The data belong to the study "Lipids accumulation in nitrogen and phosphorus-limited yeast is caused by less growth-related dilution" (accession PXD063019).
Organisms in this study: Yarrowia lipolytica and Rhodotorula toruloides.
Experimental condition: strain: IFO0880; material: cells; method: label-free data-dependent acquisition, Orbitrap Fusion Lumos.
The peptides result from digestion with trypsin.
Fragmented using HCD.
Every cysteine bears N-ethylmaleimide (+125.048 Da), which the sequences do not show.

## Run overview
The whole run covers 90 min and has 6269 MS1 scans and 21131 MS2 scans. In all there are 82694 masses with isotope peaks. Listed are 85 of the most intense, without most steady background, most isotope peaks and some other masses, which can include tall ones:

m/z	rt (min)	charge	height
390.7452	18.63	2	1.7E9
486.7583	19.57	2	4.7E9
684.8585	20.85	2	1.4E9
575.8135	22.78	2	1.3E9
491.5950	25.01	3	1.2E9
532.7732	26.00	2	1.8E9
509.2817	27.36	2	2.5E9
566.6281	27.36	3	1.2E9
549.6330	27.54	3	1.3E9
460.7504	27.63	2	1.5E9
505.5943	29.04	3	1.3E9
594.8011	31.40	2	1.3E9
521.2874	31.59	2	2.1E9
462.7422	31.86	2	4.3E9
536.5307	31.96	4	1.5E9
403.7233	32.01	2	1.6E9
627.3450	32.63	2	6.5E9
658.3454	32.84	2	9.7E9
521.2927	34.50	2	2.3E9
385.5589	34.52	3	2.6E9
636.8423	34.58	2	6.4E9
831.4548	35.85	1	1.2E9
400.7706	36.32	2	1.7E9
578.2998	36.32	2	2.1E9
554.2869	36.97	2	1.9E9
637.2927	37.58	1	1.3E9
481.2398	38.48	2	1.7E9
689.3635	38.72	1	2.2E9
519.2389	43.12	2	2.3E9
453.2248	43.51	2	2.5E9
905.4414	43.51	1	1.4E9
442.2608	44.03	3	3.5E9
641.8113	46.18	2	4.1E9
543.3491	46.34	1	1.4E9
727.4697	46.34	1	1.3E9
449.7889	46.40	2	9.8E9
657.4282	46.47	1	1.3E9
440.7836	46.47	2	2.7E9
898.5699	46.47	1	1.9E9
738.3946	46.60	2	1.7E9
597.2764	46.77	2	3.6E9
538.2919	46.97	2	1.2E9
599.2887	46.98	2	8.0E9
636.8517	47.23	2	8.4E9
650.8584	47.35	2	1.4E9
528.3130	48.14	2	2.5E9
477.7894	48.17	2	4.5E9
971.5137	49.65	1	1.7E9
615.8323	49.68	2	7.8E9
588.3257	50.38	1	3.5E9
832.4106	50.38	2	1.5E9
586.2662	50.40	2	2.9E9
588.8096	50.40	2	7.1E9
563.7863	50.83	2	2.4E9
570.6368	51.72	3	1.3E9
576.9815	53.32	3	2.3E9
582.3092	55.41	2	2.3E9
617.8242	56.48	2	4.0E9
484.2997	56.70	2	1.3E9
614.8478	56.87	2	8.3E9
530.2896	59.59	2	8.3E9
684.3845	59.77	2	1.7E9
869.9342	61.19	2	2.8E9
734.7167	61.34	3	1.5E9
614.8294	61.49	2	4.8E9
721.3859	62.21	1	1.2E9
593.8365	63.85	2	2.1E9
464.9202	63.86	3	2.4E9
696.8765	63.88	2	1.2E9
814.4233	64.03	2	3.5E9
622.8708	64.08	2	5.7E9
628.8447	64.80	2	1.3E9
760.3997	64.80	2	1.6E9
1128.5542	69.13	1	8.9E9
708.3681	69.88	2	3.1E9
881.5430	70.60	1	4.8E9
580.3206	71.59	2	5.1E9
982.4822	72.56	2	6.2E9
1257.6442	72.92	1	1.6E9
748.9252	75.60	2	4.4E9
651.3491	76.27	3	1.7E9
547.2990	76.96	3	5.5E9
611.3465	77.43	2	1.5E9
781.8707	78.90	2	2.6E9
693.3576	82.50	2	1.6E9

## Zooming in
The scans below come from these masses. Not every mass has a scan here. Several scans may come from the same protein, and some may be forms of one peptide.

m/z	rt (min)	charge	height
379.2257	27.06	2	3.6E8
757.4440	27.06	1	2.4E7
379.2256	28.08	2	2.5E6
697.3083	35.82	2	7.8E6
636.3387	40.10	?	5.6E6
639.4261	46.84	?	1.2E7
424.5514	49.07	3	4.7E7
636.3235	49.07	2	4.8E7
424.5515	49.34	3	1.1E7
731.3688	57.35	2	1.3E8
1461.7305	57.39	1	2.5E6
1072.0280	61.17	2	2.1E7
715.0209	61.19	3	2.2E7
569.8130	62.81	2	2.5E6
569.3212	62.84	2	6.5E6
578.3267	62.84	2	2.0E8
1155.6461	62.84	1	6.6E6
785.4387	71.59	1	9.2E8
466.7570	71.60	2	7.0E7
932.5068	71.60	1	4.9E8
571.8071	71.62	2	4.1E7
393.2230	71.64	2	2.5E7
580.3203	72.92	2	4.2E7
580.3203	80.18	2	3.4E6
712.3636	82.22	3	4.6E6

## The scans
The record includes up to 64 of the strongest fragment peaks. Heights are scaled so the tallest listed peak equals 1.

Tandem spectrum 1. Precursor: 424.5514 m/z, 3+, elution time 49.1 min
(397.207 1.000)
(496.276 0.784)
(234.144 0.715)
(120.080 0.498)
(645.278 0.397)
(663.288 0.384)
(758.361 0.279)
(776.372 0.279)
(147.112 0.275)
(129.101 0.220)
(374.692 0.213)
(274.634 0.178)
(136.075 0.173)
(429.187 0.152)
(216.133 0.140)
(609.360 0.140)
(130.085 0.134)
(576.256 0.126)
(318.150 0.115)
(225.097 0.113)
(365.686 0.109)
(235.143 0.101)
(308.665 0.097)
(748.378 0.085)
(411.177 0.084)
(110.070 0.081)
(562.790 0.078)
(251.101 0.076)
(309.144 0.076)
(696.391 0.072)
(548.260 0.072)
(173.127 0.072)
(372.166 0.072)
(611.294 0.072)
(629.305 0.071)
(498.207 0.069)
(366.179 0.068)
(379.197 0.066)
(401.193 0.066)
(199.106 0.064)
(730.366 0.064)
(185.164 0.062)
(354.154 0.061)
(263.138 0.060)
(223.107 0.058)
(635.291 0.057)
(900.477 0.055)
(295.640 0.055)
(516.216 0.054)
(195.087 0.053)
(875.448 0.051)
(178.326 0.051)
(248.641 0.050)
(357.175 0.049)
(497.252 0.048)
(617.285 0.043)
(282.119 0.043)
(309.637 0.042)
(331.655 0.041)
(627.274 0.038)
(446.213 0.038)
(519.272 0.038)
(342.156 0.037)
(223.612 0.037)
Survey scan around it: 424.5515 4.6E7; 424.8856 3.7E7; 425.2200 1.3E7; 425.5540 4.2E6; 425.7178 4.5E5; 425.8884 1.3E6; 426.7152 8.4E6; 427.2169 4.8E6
Interpreted peaks: imm(H) 110.070, imm(F) 120.080, y1-H2O 129.101, y1-NH3 130.085, imm(Y) 136.075, y1 147.112, internal HG 195.087, y3++ 199.106, y2-H2O 216.133, internal YS-CO 223.107, internal SH 225.097, y2 234.144, internal VY-CO 235.143, y4++ 248.641, internal YS 251.101, internal VY 263.138, internal SHG 282.119, internal HGF 342.156, b3-H2O 354.154, b3 372.166, y3-H2O 379.197, y3 397.207, a4 401.193, b4-H2O 411.177, b4 429.187, y4 496.276, y9++ 519.272, a5 548.260, y10++ 562.790, b5 576.256, y5 609.360, a6 635.291, b6-H2O 645.278, b6 663.288, y6 696.391, a7 748.378, b7-H2O 758.361, b7 776.372, b8 875.448, y8 900.477
Rank 1: FSHGFSLVYSK
Conf.: very strong
Protein: Ketol-acid reductoisomerase, mitochondrial (FGENESH: predicted gene_1.723, A0A0K3C8D1)

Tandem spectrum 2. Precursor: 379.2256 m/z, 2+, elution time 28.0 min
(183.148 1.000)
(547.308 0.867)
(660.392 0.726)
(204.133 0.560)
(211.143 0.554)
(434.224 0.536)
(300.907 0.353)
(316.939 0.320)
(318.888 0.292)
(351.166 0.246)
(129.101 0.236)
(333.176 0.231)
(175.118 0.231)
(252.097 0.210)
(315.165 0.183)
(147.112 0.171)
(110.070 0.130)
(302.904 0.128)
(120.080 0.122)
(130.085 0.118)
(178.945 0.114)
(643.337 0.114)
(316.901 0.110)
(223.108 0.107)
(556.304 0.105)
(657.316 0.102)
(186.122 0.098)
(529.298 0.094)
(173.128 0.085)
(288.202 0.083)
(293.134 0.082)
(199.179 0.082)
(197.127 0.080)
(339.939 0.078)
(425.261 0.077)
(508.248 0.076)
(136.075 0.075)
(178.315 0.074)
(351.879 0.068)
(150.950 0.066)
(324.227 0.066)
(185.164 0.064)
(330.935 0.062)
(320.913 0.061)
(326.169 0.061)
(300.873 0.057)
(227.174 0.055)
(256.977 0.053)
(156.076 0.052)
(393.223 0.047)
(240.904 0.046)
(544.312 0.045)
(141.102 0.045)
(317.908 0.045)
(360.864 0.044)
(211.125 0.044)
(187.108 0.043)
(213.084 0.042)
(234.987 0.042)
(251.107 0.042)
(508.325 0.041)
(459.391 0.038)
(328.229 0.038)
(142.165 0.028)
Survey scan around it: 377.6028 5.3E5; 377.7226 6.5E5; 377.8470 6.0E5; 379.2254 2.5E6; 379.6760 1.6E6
Interpreted peaks: y1-H2O 129.101, y1-NH3 130.085, y1 147.112, a2 183.148, y2-H2O 186.122, y2-NH3 187.108, internal LI-CO 199.179, y2 204.133, b2 211.143, internal LI 227.174, y3-H2O 315.165, b3 324.227, y3 333.176, y4 434.224, y5-H2O 529.298, y5 547.308, y6 660.392
Rank 1: PLITEGK
Conf.: very strong
Protein: Ketol-acid reductoisomerase, mitochondrial (FGENESH: predicted gene_1.723, A0A0K3C8D1)

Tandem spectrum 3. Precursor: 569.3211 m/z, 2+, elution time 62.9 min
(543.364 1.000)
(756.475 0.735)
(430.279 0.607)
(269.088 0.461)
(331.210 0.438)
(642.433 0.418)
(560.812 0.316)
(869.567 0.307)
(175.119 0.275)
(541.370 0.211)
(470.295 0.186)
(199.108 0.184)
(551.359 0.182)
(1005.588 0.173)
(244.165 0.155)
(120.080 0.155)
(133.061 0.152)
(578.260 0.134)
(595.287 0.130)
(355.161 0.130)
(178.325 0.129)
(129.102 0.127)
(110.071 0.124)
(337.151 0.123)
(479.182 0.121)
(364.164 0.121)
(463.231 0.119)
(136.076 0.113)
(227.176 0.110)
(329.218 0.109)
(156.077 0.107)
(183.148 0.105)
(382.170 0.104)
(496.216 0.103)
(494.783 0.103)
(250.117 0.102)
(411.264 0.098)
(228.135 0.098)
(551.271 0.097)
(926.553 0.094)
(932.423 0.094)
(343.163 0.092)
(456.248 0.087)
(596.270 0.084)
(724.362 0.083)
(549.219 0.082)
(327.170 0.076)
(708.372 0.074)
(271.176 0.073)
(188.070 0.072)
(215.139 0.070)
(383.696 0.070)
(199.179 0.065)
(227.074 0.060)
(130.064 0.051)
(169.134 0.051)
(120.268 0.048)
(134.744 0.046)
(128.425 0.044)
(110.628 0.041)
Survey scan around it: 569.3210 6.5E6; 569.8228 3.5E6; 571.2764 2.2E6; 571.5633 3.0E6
Interpreted peaks: y1 175.119, internal LN 228.135, b3 269.088, y3 331.210, b4-H2O 364.164, b4 382.170, y4 430.279, b5 496.216, y5 543.364, precursor-NH3++ 560.812, b6-NH3 578.260, b6 595.287, y6 642.433, b7 708.372, y7 756.475, y8 869.567
Rank 1: D[Dehydrated]NGLNVIVGVR
Conf.: moderate
Protein: Ketol-acid reductoisomerase, mitochondrial (FGENESH: predicted gene_1.723, A0A0K3C8D1), if the peptide is right

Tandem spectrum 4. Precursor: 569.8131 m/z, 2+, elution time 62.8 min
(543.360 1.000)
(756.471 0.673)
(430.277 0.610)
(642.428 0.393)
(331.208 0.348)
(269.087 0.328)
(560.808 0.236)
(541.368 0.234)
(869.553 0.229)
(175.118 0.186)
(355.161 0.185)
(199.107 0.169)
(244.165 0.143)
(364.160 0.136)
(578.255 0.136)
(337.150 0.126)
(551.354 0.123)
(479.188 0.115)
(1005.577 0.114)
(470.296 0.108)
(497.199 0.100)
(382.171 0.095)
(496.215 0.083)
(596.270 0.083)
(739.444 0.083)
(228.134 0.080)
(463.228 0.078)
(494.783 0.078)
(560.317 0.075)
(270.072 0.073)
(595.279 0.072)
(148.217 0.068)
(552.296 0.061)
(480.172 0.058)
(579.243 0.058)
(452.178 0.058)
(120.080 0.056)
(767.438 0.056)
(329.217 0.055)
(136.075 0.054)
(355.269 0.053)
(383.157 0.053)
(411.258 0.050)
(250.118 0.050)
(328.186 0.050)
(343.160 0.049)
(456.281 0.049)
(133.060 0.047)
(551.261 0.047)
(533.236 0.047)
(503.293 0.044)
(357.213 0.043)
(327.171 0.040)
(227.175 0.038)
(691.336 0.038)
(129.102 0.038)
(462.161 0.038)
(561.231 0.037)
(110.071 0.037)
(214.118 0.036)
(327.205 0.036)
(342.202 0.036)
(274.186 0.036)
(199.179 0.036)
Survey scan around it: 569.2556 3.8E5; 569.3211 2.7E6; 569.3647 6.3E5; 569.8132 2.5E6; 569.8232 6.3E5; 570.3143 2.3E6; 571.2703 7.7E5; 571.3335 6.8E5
Interpreted peaks: y1 175.118, internal NV 214.118, internal LN 228.134, b3 270.072, y2 274.186, internal LNV 327.205, y3 331.208, a4 355.161, internal N[Ammonia-loss]GLN 382.171, b4 383.157, y4 430.277, b5-H2O 479.188, b5-NH3 480.172, b5 497.199, y5 543.360, precursor-H2O++ 560.808, b6-H2O 578.255, b6-NH3 579.243, b6 596.270, y6 642.428, b7-H2O 691.336, y7-NH3 739.444, y7 756.471, y8 869.553
Rank 1: DN[Ammonia-loss]GLNVIVGVR
Conf.: moderate
Protein: Ketol-acid reductoisomerase, mitochondrial (FGENESH: predicted gene_1.723, A0A0K3C8D1), if the peptide is right

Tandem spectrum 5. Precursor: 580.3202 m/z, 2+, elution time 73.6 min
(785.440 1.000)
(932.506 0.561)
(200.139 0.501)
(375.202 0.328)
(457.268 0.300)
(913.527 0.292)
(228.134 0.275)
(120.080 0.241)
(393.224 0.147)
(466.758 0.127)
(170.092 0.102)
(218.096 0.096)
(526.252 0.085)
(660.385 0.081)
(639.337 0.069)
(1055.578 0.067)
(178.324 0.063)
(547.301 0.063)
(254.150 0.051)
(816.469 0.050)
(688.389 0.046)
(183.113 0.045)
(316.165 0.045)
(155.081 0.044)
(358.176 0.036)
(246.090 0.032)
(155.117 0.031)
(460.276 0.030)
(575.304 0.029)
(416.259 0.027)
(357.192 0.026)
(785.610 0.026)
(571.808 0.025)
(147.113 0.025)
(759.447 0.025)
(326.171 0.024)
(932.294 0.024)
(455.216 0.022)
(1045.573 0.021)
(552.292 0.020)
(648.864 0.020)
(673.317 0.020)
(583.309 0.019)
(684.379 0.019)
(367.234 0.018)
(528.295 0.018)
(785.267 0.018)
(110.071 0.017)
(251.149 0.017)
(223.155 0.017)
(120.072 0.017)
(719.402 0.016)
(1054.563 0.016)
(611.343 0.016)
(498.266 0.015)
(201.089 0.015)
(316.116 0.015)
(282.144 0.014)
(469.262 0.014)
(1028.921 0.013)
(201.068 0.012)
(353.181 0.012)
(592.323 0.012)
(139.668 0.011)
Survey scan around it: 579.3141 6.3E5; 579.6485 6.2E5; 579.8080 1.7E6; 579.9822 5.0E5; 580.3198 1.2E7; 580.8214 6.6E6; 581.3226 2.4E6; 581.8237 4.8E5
Interpreted peaks: imm(F) 120.080, y1 147.113, a2 200.139, internal EA 201.089, b2 228.134, internal DEA 316.116, internal PID 326.171, b3-H2O 357.192, b3-NH3 358.176, b3 375.202, y7++ 393.224, internal PIDE 455.216, y4 460.276, y8++ 466.758, internal PIDEA 526.252, precursor-NH3++ 571.808, y5 575.304, internal PIDEAI 639.337, y6 688.389, y7 785.440, y8 932.506
Rank 1: NLFPIDEAIK
Conf.: very strong
Protein: Ketol-acid reductoisomerase, mitochondrial (FGENESH: predicted gene_1.723, A0A0K3C8D1)

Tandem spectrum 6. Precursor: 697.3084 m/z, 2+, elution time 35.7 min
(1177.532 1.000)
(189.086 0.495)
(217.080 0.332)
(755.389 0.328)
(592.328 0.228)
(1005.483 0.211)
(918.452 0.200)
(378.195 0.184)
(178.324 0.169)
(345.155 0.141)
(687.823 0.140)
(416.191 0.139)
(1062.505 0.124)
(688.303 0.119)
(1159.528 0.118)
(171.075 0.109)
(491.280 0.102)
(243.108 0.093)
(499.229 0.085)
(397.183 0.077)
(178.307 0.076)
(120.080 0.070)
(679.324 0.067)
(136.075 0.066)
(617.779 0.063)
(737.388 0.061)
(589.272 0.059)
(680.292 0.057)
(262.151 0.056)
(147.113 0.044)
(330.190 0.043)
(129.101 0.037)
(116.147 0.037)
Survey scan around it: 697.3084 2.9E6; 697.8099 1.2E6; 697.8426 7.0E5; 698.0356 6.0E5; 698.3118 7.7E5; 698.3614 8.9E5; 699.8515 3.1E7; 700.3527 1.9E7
Interpreted peaks: y1-H2O 129.101, imm(Y) 136.075, y1 147.113, a2 189.086, b2 217.080, y4 378.195, y5 491.280, y11++ 589.272, y6 592.328, precursor-H2O++ 688.303, y7 755.389, y8 918.452, y9 1005.483, y10 1062.505, y11-H2O 1159.528, y11 1177.532
Rank 1: SEDGSYYTLSGSK
Conf.: very strong
Protein: Short/branched chain specific acyl-CoA dehydrogenase, mitochondrial (RHTO0S_08e00650g, A0A061B1K7)

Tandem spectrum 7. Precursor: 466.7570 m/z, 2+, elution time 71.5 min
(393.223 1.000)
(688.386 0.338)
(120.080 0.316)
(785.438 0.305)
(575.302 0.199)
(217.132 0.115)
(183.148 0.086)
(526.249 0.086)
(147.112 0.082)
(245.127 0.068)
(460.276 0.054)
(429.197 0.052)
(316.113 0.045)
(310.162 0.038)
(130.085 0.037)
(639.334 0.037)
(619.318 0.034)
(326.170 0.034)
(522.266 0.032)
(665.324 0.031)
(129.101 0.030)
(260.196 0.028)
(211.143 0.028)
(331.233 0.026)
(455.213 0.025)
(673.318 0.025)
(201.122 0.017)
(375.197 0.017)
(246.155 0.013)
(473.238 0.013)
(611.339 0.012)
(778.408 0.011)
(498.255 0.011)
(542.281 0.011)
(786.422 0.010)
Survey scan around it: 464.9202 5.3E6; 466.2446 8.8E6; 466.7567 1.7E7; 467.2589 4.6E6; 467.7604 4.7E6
Compared with scan 5, this peptide measures about 227.13 Da lighter. The peaks in common include scan 5's y1, y4, y5, y6, y7 and y7++.
Interpreted peaks: imm(F) 120.080, y1-H2O 129.101, y1-NH3 130.085, y1 147.112, internal PI-CO 183.148, internal PI 211.143, a2 217.132, b2 245.127, y2 260.196, internal DEA 316.113, internal PID 326.170, y3 331.233, y7++ 393.223, internal IDEA 429.197, internal PIDE 455.213, y4 460.276, b4 473.238, internal PIDEA 526.249, y5 575.302, internal PIDEAI 639.334, b6 673.318, y6 688.386, y7 785.438
Rank 1: FPIDEAIK
Conf.: very strong
Protein: Ketol-acid reductoisomerase, mitochondrial (FGENESH: predicted gene_1.723, A0A0K3C8D1)

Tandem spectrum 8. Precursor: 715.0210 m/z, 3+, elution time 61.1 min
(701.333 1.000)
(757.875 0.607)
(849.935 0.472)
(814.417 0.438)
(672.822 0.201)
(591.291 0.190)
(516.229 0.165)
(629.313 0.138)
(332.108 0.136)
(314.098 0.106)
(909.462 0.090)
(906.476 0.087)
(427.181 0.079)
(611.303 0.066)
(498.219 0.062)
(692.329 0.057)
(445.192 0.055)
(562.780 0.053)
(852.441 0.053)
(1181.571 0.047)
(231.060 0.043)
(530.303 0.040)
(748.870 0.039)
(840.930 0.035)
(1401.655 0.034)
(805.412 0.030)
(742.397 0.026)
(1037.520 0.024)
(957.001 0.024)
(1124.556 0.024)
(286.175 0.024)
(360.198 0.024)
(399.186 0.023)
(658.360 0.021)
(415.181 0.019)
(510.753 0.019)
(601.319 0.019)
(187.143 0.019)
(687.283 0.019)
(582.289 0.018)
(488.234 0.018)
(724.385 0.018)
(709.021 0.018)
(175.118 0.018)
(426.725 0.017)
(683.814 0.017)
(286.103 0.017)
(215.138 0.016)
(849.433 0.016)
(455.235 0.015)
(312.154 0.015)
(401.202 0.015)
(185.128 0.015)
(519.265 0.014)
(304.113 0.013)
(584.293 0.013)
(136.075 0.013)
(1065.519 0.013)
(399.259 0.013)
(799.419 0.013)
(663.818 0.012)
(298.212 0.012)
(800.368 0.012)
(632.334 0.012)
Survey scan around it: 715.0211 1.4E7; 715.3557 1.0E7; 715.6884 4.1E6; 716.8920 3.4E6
Interpreted peaks: imm(Y) 136.075, y1 175.118, internal LA 185.128, internal TL-CO 187.143, internal TL 215.138, b2 231.060, internal TLA 286.175, internal LAL 298.212, a3 304.113, b3-H2O 314.098, b3 332.108, y3 360.198, internal TLAL 399.259, internal DTLA 401.202, y8++ 426.725, b4-H2O 427.181, b4 445.192, y9++ 455.235, a5 488.234, b5-H2O 498.219, y10-NH3++ 510.753, b5 516.229, y10++ 519.265, y5 530.303, y11++ 562.780, y12-H2O++ 582.289, y12++ 591.291, a6 601.319, b6-H2O 611.303, b6 629.313, y6 658.360, y13-H2O++ 663.818, y13++ 672.822, y14-H2O++ 692.329, y14++ 701.333, precursor-H2O+++ 709.021, b7-H2O 724.385, b7 742.397, y15-H2O++ 748.870, y15++ 757.875, b8 799.419, y16-H2O++ 805.412, y16++ 814.417, y17-H2O++ 840.930, y17++ 849.935, y8 852.441, y18++ 906.476, y9 909.462, y19++ 957.001, y10 1037.520, y11 1124.556, y12 1181.571, y14 1401.655
Rank 1: N[Deamidated]DTLALIGYGSQGHGQGLNAR
Conf.: very strong
Protein: Ketol-acid reductoisomerase, mitochondrial (FGENESH: predicted gene_1.723, A0A0K3C8D1)

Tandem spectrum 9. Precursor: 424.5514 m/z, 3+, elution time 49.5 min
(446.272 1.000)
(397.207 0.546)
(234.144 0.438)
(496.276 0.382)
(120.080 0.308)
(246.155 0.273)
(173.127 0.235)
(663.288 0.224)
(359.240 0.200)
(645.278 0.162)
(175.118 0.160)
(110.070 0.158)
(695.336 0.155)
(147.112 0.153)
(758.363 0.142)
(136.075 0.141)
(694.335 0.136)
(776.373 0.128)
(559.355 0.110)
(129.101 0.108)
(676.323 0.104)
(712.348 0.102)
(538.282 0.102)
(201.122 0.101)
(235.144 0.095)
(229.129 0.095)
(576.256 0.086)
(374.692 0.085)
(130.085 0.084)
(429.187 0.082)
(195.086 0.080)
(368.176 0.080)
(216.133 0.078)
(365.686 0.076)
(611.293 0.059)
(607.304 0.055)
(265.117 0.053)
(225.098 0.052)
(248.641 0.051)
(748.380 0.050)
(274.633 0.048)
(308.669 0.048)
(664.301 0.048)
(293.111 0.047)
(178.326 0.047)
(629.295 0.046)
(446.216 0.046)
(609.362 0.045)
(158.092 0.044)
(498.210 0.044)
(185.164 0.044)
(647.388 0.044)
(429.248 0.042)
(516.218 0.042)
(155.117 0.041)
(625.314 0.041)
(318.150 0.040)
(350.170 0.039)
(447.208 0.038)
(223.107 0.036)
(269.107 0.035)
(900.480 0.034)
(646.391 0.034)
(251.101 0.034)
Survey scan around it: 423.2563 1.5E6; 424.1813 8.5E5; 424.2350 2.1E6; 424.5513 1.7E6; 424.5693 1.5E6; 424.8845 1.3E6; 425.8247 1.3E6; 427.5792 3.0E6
Same precursor as scan 1 and at about the same time. The peaks in common include scan 1's b7, y1, y2, y3, y4, y4++, y5 and y8.
Interpreted peaks: imm(H) 110.070, imm(F) 120.080, y1-H2O 129.101, y1-NH3 130.085, imm(Y) 136.075, y1 147.112, internal SL-CO 173.127, internal HG 195.086, internal SL 201.122, y2-H2O 216.133, internal YS-CO 223.107, internal SH 225.098, y2 234.144, y4++ 248.641, internal YS 251.101, internal VYS 350.170, y3 397.207, b4 429.187, y4 496.276, b5 576.256, y5 609.362, b6-H2O 645.278, b6 663.288, a7 748.380, b7-H2O 758.363, b7 776.373, y8 900.480
Rank 1: FSHGFSLVYSK
Conf.: very strong
Protein: Ketol-acid reductoisomerase, mitochondrial (FGENESH: predicted gene_1.723, A0A0K3C8D1)

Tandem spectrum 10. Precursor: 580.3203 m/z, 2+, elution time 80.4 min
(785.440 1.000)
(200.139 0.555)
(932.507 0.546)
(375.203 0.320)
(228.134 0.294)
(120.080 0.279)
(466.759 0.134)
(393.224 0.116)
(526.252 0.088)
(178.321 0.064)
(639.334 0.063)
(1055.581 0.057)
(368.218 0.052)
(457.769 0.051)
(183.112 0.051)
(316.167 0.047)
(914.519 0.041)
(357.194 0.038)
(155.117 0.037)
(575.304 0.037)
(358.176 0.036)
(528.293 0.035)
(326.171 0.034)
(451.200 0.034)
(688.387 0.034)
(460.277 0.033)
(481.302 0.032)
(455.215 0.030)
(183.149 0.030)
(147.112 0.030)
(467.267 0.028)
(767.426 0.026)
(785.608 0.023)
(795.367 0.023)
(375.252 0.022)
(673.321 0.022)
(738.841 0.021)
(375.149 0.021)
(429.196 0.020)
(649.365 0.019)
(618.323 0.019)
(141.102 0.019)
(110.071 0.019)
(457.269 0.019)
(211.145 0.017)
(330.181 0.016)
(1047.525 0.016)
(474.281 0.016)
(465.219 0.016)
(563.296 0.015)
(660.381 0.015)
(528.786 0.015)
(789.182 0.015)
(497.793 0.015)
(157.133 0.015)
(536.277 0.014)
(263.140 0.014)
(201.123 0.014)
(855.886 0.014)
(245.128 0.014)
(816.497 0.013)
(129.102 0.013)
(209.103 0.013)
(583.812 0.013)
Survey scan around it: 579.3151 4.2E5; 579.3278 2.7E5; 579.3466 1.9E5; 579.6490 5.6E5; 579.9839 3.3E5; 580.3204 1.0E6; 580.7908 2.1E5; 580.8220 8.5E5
Same precursor as scan 5, but 7 min later. The peaks in common include scan 5's y1, y4, y5, y6, y7, y7++, y8 and y8++.
Interpreted peaks: imm(F) 120.080, y1-H2O 129.102, y1 147.112, internal PI-CO 183.149, a2 200.139, internal PI 211.145, b2 228.134, internal FP 245.128, internal PID 326.171, b3-H2O 357.194, b3-NH3 358.176, b3 375.203, y7++ 393.224, internal IDEA 429.196, internal PIDE 455.215, y4 460.277, y8++ 466.759, internal PIDEA 526.252, y5 575.304, internal PIDEAI 639.334, y6 688.387, y7-H2O 767.426, y7 785.440, y8 932.507
Rank 1: NLFPIDEAIK
Conf.: very strong
Protein: Ketol-acid reductoisomerase, mitochondrial (FGENESH: predicted gene_1.723, A0A0K3C8D1)

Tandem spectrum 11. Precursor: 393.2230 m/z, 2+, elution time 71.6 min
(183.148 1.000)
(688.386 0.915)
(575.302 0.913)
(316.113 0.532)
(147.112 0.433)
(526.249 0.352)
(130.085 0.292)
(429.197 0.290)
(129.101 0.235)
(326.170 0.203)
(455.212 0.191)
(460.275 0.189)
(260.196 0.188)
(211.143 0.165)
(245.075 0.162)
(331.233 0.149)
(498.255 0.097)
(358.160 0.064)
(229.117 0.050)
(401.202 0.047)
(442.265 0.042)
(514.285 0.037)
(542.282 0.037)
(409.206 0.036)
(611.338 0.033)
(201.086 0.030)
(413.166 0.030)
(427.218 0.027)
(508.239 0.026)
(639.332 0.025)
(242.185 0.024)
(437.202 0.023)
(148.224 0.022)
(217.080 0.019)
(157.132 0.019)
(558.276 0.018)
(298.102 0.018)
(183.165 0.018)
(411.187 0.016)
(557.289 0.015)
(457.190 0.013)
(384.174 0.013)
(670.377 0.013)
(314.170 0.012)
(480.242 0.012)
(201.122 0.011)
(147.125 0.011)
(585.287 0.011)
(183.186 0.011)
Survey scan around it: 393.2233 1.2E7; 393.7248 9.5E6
Against scan 7, this peptide measures about 147.07 Da lighter. The peaks in common include that scan's y1, y2, y3, y4, y5 and y6. Moved by the same mass: scan 7's b4 to 326.170 (b3 here), b6 to 526.249 (b5 here).
Interpreted peaks: y1-H2O 129.101, y1-NH3 130.085, y1 147.112, a2 183.148, internal EA 201.086, internal ID-CO 201.122, b2 211.143, internal DE-CO 217.080, internal ID 229.117, y2-H2O 242.185, internal DE 245.075, y2 260.196, internal DEA-H2O 298.102, internal EAI 314.170, internal DEA 316.113, b3 326.170, y3 331.233, internal IDE 358.160, a4 427.218, internal IDEA 429.197, b4-H2O 437.202, y4-H2O 442.265, b4 455.212, y4 460.275, a5 498.255, b5-H2O 508.239, b5 526.249, y5-H2O 557.289, y5-NH3 558.276, y5 575.302, a6 611.338, b6 639.332, y6-H2O 670.377, y6 688.386
Rank 1: PIDEAIK
Conf.: very strong
Protein: Ketol-acid reductoisomerase, mitochondrial (FGENESH: predicted gene_1.723, A0A0K3C8D1)

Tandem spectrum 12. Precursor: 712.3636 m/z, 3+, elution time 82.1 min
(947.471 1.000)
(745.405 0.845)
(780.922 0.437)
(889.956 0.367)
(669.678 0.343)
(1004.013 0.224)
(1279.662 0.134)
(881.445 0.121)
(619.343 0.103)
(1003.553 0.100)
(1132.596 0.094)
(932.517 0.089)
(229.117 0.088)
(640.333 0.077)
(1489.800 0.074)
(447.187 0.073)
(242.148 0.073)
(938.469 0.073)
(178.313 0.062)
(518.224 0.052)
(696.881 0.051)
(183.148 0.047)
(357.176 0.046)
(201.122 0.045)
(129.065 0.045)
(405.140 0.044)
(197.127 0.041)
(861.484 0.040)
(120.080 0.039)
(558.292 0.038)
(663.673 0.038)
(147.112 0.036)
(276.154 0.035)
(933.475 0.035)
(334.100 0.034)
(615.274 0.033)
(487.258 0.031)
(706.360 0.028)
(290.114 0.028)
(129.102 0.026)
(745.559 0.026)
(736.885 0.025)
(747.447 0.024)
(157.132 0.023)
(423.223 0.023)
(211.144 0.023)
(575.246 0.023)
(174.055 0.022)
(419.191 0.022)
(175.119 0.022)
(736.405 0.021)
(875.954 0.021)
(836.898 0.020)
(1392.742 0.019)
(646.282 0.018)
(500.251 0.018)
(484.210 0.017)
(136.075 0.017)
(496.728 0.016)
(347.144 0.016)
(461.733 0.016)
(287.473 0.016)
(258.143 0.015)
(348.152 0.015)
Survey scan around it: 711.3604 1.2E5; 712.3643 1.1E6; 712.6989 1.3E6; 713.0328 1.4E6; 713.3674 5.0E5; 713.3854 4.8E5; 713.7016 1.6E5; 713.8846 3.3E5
Interpreted peaks: imm(F) 120.080, b2 129.065, y1-H2O 129.102, y1 147.112, internal PI-CO 183.148, internal PV 197.127, internal LD-CO 201.122, internal PI 211.144, internal LD 229.117, b3 242.148, y2-H2O 258.143, y2 276.154, internal W[Dioxidation]A 290.114, internal DW[Dioxidation] 334.100, internal FEA 348.152, b4 357.176, internal DW[Dioxidation]A 405.140, internal FEAA 419.191, y3 423.223, internal LDW[Dioxidation] 447.187, internal PIFE 487.258, internal W[Dioxidation]API 500.251, internal ALDW[Dioxidation] 518.224, y10-NH3++ 558.292, b5 575.246, y5 619.343, y11++ 640.333, b6 646.282, y17+++ 669.678, y12++ 696.881, precursor-H2O+++ 706.360, y13-H2O++ 736.405, y13-NH3++ 736.885, y13++ 745.405, y14++ 780.922, y7 861.484, y15-NH3++ 881.445, y15++ 889.956, y8 932.517, y16-H2O++ 938.469, y16++ 947.471, y9 1003.553, y17++ 1004.013, y10 1132.596, y11 1279.662, y12 1392.742, y13 1489.800
Rank 1: GALDW[Dioxidation]APIFEAANKPVFEK
Conf.: strong
Protein: Ketol-acid reductoisomerase, mitochondrial (FGENESH: predicted gene_1.723, A0A0K3C8D1)

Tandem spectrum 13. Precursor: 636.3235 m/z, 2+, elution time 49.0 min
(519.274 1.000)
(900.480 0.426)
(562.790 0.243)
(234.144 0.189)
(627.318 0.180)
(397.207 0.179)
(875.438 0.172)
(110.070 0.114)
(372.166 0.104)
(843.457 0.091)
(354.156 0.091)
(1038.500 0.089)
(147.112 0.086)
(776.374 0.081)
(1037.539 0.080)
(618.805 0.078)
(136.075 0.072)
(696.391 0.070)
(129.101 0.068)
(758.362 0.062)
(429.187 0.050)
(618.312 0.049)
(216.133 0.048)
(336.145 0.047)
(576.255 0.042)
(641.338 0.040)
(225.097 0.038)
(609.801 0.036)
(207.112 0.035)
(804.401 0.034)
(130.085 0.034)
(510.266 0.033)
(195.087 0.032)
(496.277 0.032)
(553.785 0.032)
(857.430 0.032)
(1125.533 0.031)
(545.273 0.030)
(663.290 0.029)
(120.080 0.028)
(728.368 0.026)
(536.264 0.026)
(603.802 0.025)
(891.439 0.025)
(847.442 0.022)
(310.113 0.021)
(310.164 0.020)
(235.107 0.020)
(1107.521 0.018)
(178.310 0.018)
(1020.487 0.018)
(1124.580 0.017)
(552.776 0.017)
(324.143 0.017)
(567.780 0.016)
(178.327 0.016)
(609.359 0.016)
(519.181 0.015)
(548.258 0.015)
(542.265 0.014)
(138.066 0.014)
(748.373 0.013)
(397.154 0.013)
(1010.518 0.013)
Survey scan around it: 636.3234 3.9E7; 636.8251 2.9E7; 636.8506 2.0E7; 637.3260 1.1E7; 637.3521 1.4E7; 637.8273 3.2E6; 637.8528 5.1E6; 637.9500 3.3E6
Same neutral mass as scan 1, at another charge and at about the same time. Recurring here: scan 1's y2, y3, y4, y5, y6, y8, y9++ and y10++.
Interpreted peaks: imm(H) 110.070, imm(F) 120.080, y1-H2O 129.101, y1-NH3 130.085, imm(Y) 136.075, y1 147.112, internal HG 195.087, a2 207.112, y2-H2O 216.133, internal SH 225.097, y2 234.144, b2 235.107, b3-H2O 354.156, b3 372.166, y3 397.207, b4 429.187, y4 496.277, y9-H2O++ 510.266, y9++ 519.274, a5 548.258, y10-H2O++ 553.785, y10++ 562.790, b5 576.255, y5 609.359, precursor-H2O++ 627.318, b6 663.290, y6 696.391, a7 748.373, b7-H2O 758.362, b7 776.374, y7 843.457, a8 847.442, b8-H2O 857.430, b8 875.438, y8 900.480, b9-H2O 1020.487, y9 1037.539, b9 1038.500, b10-H2O 1107.521, y10 1124.580, b10 1125.533
Rank 1: FSHGFSLVYSK
Conf.: very strong
Protein: Ketol-acid reductoisomerase, mitochondrial (FGENESH: predicted gene_1.723, A0A0K3C8D1)

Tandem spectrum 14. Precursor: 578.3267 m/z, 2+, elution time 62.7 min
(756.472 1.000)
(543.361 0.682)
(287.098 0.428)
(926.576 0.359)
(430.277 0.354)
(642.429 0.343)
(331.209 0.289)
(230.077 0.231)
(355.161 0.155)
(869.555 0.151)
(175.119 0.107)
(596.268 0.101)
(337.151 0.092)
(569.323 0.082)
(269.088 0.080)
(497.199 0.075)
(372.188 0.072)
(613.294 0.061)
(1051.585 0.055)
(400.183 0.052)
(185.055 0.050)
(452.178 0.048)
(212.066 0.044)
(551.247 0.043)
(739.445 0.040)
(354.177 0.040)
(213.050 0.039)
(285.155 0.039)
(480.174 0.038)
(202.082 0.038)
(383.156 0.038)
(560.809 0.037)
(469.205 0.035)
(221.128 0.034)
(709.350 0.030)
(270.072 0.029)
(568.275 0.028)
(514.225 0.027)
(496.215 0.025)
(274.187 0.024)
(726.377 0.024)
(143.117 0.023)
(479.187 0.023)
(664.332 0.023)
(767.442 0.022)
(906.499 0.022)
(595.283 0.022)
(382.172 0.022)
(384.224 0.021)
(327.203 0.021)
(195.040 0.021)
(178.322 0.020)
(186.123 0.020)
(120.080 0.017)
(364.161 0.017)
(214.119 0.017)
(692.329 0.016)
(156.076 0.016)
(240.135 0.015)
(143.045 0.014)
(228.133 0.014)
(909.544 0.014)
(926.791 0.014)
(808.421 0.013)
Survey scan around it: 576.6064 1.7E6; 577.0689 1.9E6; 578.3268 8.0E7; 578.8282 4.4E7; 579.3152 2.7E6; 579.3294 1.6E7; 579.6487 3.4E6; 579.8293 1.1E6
Interpreted peaks: y1 175.119, internal NV-CO 186.123, a2 202.082, b2-H2O 212.066, b2-NH3 213.050, internal NV 214.119, internal LN 228.133, b2 230.077, b3-H2O 269.088, b3-NH3 270.072, y2 274.187, internal NGL 285.155, b3 287.098, internal LNV 327.203, y3 331.209, a4 372.188, b4-H2O 382.172, b4-NH3 383.156, internal GLNV 384.224, b4 400.183, y4 430.277, b5-H2O 496.215, b5-NH3 497.199, b5 514.225, y5 543.361, precursor-H2O++ 569.323, b6-H2O 595.283, b6-NH3 596.268, b6 613.294, y6 642.429, b7-NH3 709.350, b7 726.377, y7-NH3 739.445, y7 756.472, b8-NH3 808.421, y8 869.555, y9-NH3 909.544, y9 926.576
Rank 1: DNGLNVIVGVR
Conf.: very strong
Protein: Ketol-acid reductoisomerase, mitochondrial (FGENESH: predicted gene_1.723, A0A0K3C8D1)

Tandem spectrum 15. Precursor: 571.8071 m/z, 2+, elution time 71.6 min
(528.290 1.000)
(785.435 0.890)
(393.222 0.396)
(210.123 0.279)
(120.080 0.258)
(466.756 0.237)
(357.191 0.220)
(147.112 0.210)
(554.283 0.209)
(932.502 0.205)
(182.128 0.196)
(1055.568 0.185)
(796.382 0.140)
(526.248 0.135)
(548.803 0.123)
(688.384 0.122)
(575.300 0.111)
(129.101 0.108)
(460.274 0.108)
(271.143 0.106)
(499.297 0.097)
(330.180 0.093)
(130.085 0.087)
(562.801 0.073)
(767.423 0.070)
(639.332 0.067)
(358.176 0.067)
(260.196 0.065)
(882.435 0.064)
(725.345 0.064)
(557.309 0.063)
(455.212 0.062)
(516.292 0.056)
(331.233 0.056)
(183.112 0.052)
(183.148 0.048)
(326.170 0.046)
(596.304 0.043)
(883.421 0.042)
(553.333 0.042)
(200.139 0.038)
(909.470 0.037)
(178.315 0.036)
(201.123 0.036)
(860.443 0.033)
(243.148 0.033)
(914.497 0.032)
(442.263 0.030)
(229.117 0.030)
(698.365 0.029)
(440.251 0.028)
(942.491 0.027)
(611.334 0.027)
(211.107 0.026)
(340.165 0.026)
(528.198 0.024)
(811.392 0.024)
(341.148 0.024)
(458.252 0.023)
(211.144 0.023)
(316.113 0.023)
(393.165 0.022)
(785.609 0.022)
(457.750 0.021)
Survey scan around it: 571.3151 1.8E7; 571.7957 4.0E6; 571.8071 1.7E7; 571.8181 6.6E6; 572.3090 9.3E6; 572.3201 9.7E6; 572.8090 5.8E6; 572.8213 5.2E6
Relative to scan 5, the neutral mass is about 17.03 Da lighter. Shared peaks include scan 5's y1, y4, y5, y6, y7, y7++, y8 and y8++. Shifted by that mass: scan 5's b2 to 211.107, b3 to 358.176.
Interpreted peaks: imm(F) 120.080, y1-H2O 129.101, y1-NH3 130.085, y1 147.112, a2 183.112, internal PI-CO 183.148, internal ID-CO 201.123, b2 211.107, internal PI 211.144, internal ID 229.117, y2 260.196, internal DEA 316.113, internal PID 326.170, a3 330.180, y3 331.233, b3-H2O 340.165, b3-NH3 341.148, b3 358.176, y7++ 393.222, y4-H2O 442.263, internal PIDE 455.212, y8-H2O++ 457.750, y8-H2O++ isotope 458.252, y4 460.274, y8++ 466.756, internal PIDEA 526.248, precursor-H2O++ 562.801, y5 575.300, internal PIDEAI 639.332, y6 688.384, y7-H2O 767.423, y7 785.435, b8 883.421, y8-H2O 914.497, y8 932.502
Rank 1: N[Ammonia-loss]LFPIDEAIK
Conf.: moderate
Protein: Ketol-acid reductoisomerase, mitochondrial (FGENESH: predicted gene_1.723, A0A0K3C8D1), if the peptide is right

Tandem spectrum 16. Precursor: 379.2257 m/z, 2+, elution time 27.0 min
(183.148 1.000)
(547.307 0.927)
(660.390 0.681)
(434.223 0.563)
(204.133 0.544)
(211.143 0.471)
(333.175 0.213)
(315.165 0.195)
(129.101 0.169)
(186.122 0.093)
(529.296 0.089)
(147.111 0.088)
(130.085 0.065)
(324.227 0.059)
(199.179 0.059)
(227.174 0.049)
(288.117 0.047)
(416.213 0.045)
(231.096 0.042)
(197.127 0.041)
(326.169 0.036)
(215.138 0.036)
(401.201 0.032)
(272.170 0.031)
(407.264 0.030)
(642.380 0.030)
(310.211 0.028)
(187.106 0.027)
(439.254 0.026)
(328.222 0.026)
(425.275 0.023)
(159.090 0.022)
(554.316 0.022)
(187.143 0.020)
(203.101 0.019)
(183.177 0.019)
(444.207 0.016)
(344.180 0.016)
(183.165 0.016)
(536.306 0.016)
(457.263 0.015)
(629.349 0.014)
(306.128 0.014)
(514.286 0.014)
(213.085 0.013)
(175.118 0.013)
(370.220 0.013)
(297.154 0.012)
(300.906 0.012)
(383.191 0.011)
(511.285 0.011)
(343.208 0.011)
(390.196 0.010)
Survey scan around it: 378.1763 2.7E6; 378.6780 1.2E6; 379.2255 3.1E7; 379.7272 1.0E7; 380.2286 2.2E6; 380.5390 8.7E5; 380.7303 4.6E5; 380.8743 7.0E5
The same precursor as scan 2. The peaks in common include scan 2's b2, b3, y1, y2, y3, y4, y5 and y6.
Interpreted peaks: y1-H2O 129.101, y1-NH3 130.085, y1 147.111, a2 183.148, y2-H2O 186.122, y2-NH3 187.106, internal IT-CO 187.143, internal IT-H2O 197.127, internal LI-CO 199.179, internal TE-CO 203.101, y2 204.133, b2 211.143, internal TE-H2O 213.085, internal IT 215.138, internal LI 227.174, internal TE 231.096, internal TEG 288.117, internal LIT-H2O 310.211, y3-H2O 315.165, b3 324.227, internal ITE-H2O 326.169, internal LIT 328.222, y3 333.175, internal ITE 344.180, precursor-H2O++ 370.220, internal ITEG 401.201, b4-H2O 407.264, y4-H2O 416.213, b4 425.275, y4 434.223, internal LITE 457.263, y5-H2O 529.296, b5-H2O 536.306, y5 547.307, b5 554.316, y6-H2O 642.380, y6 660.390
Rank 1: PLITEGK
Conf.: very strong
Protein: Ketol-acid reductoisomerase, mitochondrial (FGENESH: predicted gene_1.723, A0A0K3C8D1)

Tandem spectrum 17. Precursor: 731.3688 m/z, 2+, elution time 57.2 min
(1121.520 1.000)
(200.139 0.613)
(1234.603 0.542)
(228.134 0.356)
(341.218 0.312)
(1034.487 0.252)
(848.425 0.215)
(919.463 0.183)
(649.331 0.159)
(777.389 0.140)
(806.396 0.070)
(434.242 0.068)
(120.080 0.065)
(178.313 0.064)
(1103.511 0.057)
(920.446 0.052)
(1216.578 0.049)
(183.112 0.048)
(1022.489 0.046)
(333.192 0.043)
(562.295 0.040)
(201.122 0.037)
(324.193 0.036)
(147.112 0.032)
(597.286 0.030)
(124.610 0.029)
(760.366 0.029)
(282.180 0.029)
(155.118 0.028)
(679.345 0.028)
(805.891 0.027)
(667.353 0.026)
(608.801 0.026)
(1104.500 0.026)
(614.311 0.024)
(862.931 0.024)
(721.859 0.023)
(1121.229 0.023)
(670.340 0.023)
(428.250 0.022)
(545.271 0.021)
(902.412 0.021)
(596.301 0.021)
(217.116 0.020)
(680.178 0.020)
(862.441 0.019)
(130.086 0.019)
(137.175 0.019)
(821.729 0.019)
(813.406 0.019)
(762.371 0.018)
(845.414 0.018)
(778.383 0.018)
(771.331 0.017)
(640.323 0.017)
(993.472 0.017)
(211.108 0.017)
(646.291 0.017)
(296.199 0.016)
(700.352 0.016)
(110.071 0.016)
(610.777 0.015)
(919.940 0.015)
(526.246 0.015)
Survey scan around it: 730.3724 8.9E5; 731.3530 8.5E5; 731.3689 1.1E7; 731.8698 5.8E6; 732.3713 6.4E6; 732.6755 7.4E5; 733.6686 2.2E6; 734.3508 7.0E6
Interpreted peaks: y1-NH3 130.086, y1 147.112, internal LS-H2O 183.112, a2 200.139, internal LS 201.122, b2-NH3 211.108, b2 228.134, b3-NH3 324.193, y2 333.192, b3 341.218, b4 428.250, y3 434.242, b5-NH3 526.246, y4-NH3 545.271, y4 562.295, b6-H2O 596.301, b6-NH3 597.286, y11-H2O++ 608.801, b6 614.311, y5 649.331, y6-NH3 760.366, y6 777.389, b8 813.406, y7 848.425, y8 919.463, y9 1034.487, y10-H2O 1103.511, y10-NH3 1104.500, y10 1121.520, y11 1234.603
Rank 1: NLLSDAAQSQTWK
Conf.: very strong
Protein: Ketol-acid reductoisomerase, mitochondrial (FGENESH: predicted gene_1.723, A0A0K3C8D1)

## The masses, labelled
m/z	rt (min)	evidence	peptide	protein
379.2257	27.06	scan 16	PLITEGK	Ketol-acid reductoisomerase, mitochondrial (A0A0K3C8D1)
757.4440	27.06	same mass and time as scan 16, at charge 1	PLITEGK	Ketol-acid reductoisomerase, mitochondrial (A0A0K3C8D1)
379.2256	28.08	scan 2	PLITEGK	Ketol-acid reductoisomerase, mitochondrial (A0A0K3C8D1)
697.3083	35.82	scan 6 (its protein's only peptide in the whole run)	SEDGSYYTLSGSK	Short/branched chain specific acyl-CoA dehydrogenase, mitochondrial (A0A061B1K7) (rests on one peptide)
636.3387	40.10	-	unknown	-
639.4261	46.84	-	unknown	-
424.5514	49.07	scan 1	FSHGFSLVYSK	Ketol-acid reductoisomerase, mitochondrial (A0A0K3C8D1)
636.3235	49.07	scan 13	FSHGFSLVYSK	Ketol-acid reductoisomerase, mitochondrial (A0A0K3C8D1)
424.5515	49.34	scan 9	FSHGFSLVYSK	Ketol-acid reductoisomerase, mitochondrial (A0A0K3C8D1)
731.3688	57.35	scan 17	NLLSDAAQSQTWK	Ketol-acid reductoisomerase, mitochondrial (A0A0K3C8D1)
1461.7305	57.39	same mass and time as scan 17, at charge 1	NLLSDAAQSQTWK	Ketol-acid reductoisomerase, mitochondrial (A0A0K3C8D1)
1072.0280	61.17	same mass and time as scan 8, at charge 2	N[Deamidated]DTLALIGYGSQGHGQGLNAR	Ketol-acid reductoisomerase, mitochondrial (A0A0K3C8D1)
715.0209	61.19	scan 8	N[Deamidated]DTLALIGYGSQGHGQGLNAR	Ketol-acid reductoisomerase, mitochondrial (A0A0K3C8D1)
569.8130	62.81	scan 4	DN[Ammonia-loss]GLNVIVGVR (uncertain)	Ketol-acid reductoisomerase, mitochondrial (A0A0K3C8D1), if the peptide is right
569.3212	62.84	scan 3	D[Dehydrated]NGLNVIVGVR (uncertain)	Ketol-acid reductoisomerase, mitochondrial (A0A0K3C8D1), if the peptide is right
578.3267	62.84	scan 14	DNGLNVIVGVR	Ketol-acid reductoisomerase, mitochondrial (A0A0K3C8D1)
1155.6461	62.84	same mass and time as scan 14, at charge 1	DNGLNVIVGVR	Ketol-acid reductoisomerase, mitochondrial (A0A0K3C8D1)
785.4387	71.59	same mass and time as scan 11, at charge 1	PIDEAIK	Ketol-acid reductoisomerase, mitochondrial (A0A0K3C8D1)
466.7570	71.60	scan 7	FPIDEAIK	Ketol-acid reductoisomerase, mitochondrial (A0A0K3C8D1)
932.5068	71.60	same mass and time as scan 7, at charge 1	FPIDEAIK	Ketol-acid reductoisomerase, mitochondrial (A0A0K3C8D1)
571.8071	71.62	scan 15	N[Ammonia-loss]LFPIDEAIK (uncertain)	Ketol-acid reductoisomerase, mitochondrial (A0A0K3C8D1), if the peptide is right
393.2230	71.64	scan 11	PIDEAIK	Ketol-acid reductoisomerase, mitochondrial (A0A0K3C8D1)
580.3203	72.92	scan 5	NLFPIDEAIK	Ketol-acid reductoisomerase, mitochondrial (A0A0K3C8D1)
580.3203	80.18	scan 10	NLFPIDEAIK	Ketol-acid reductoisomerase, mitochondrial (A0A0K3C8D1)
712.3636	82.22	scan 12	GALDW[Dioxidation]APIFEAANKPVFEK	Ketol-acid reductoisomerase, mitochondrial (A0A0K3C8D1)

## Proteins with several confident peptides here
- Scans 1, 2, 5, 7, 8, 9, 10, 11, 12, 13, 14, 16 and 17: 9 peptides of Ketol-acid reductoisomerase, mitochondrial (FGENESH: predicted gene_1.723, A0A0K3C8D1). These scans cover residues 73-104, 123-132, 139-151, 155-161, 165-175 and 319-337 of its 393 residues. Scans 3, 4 and 15 may belong here too.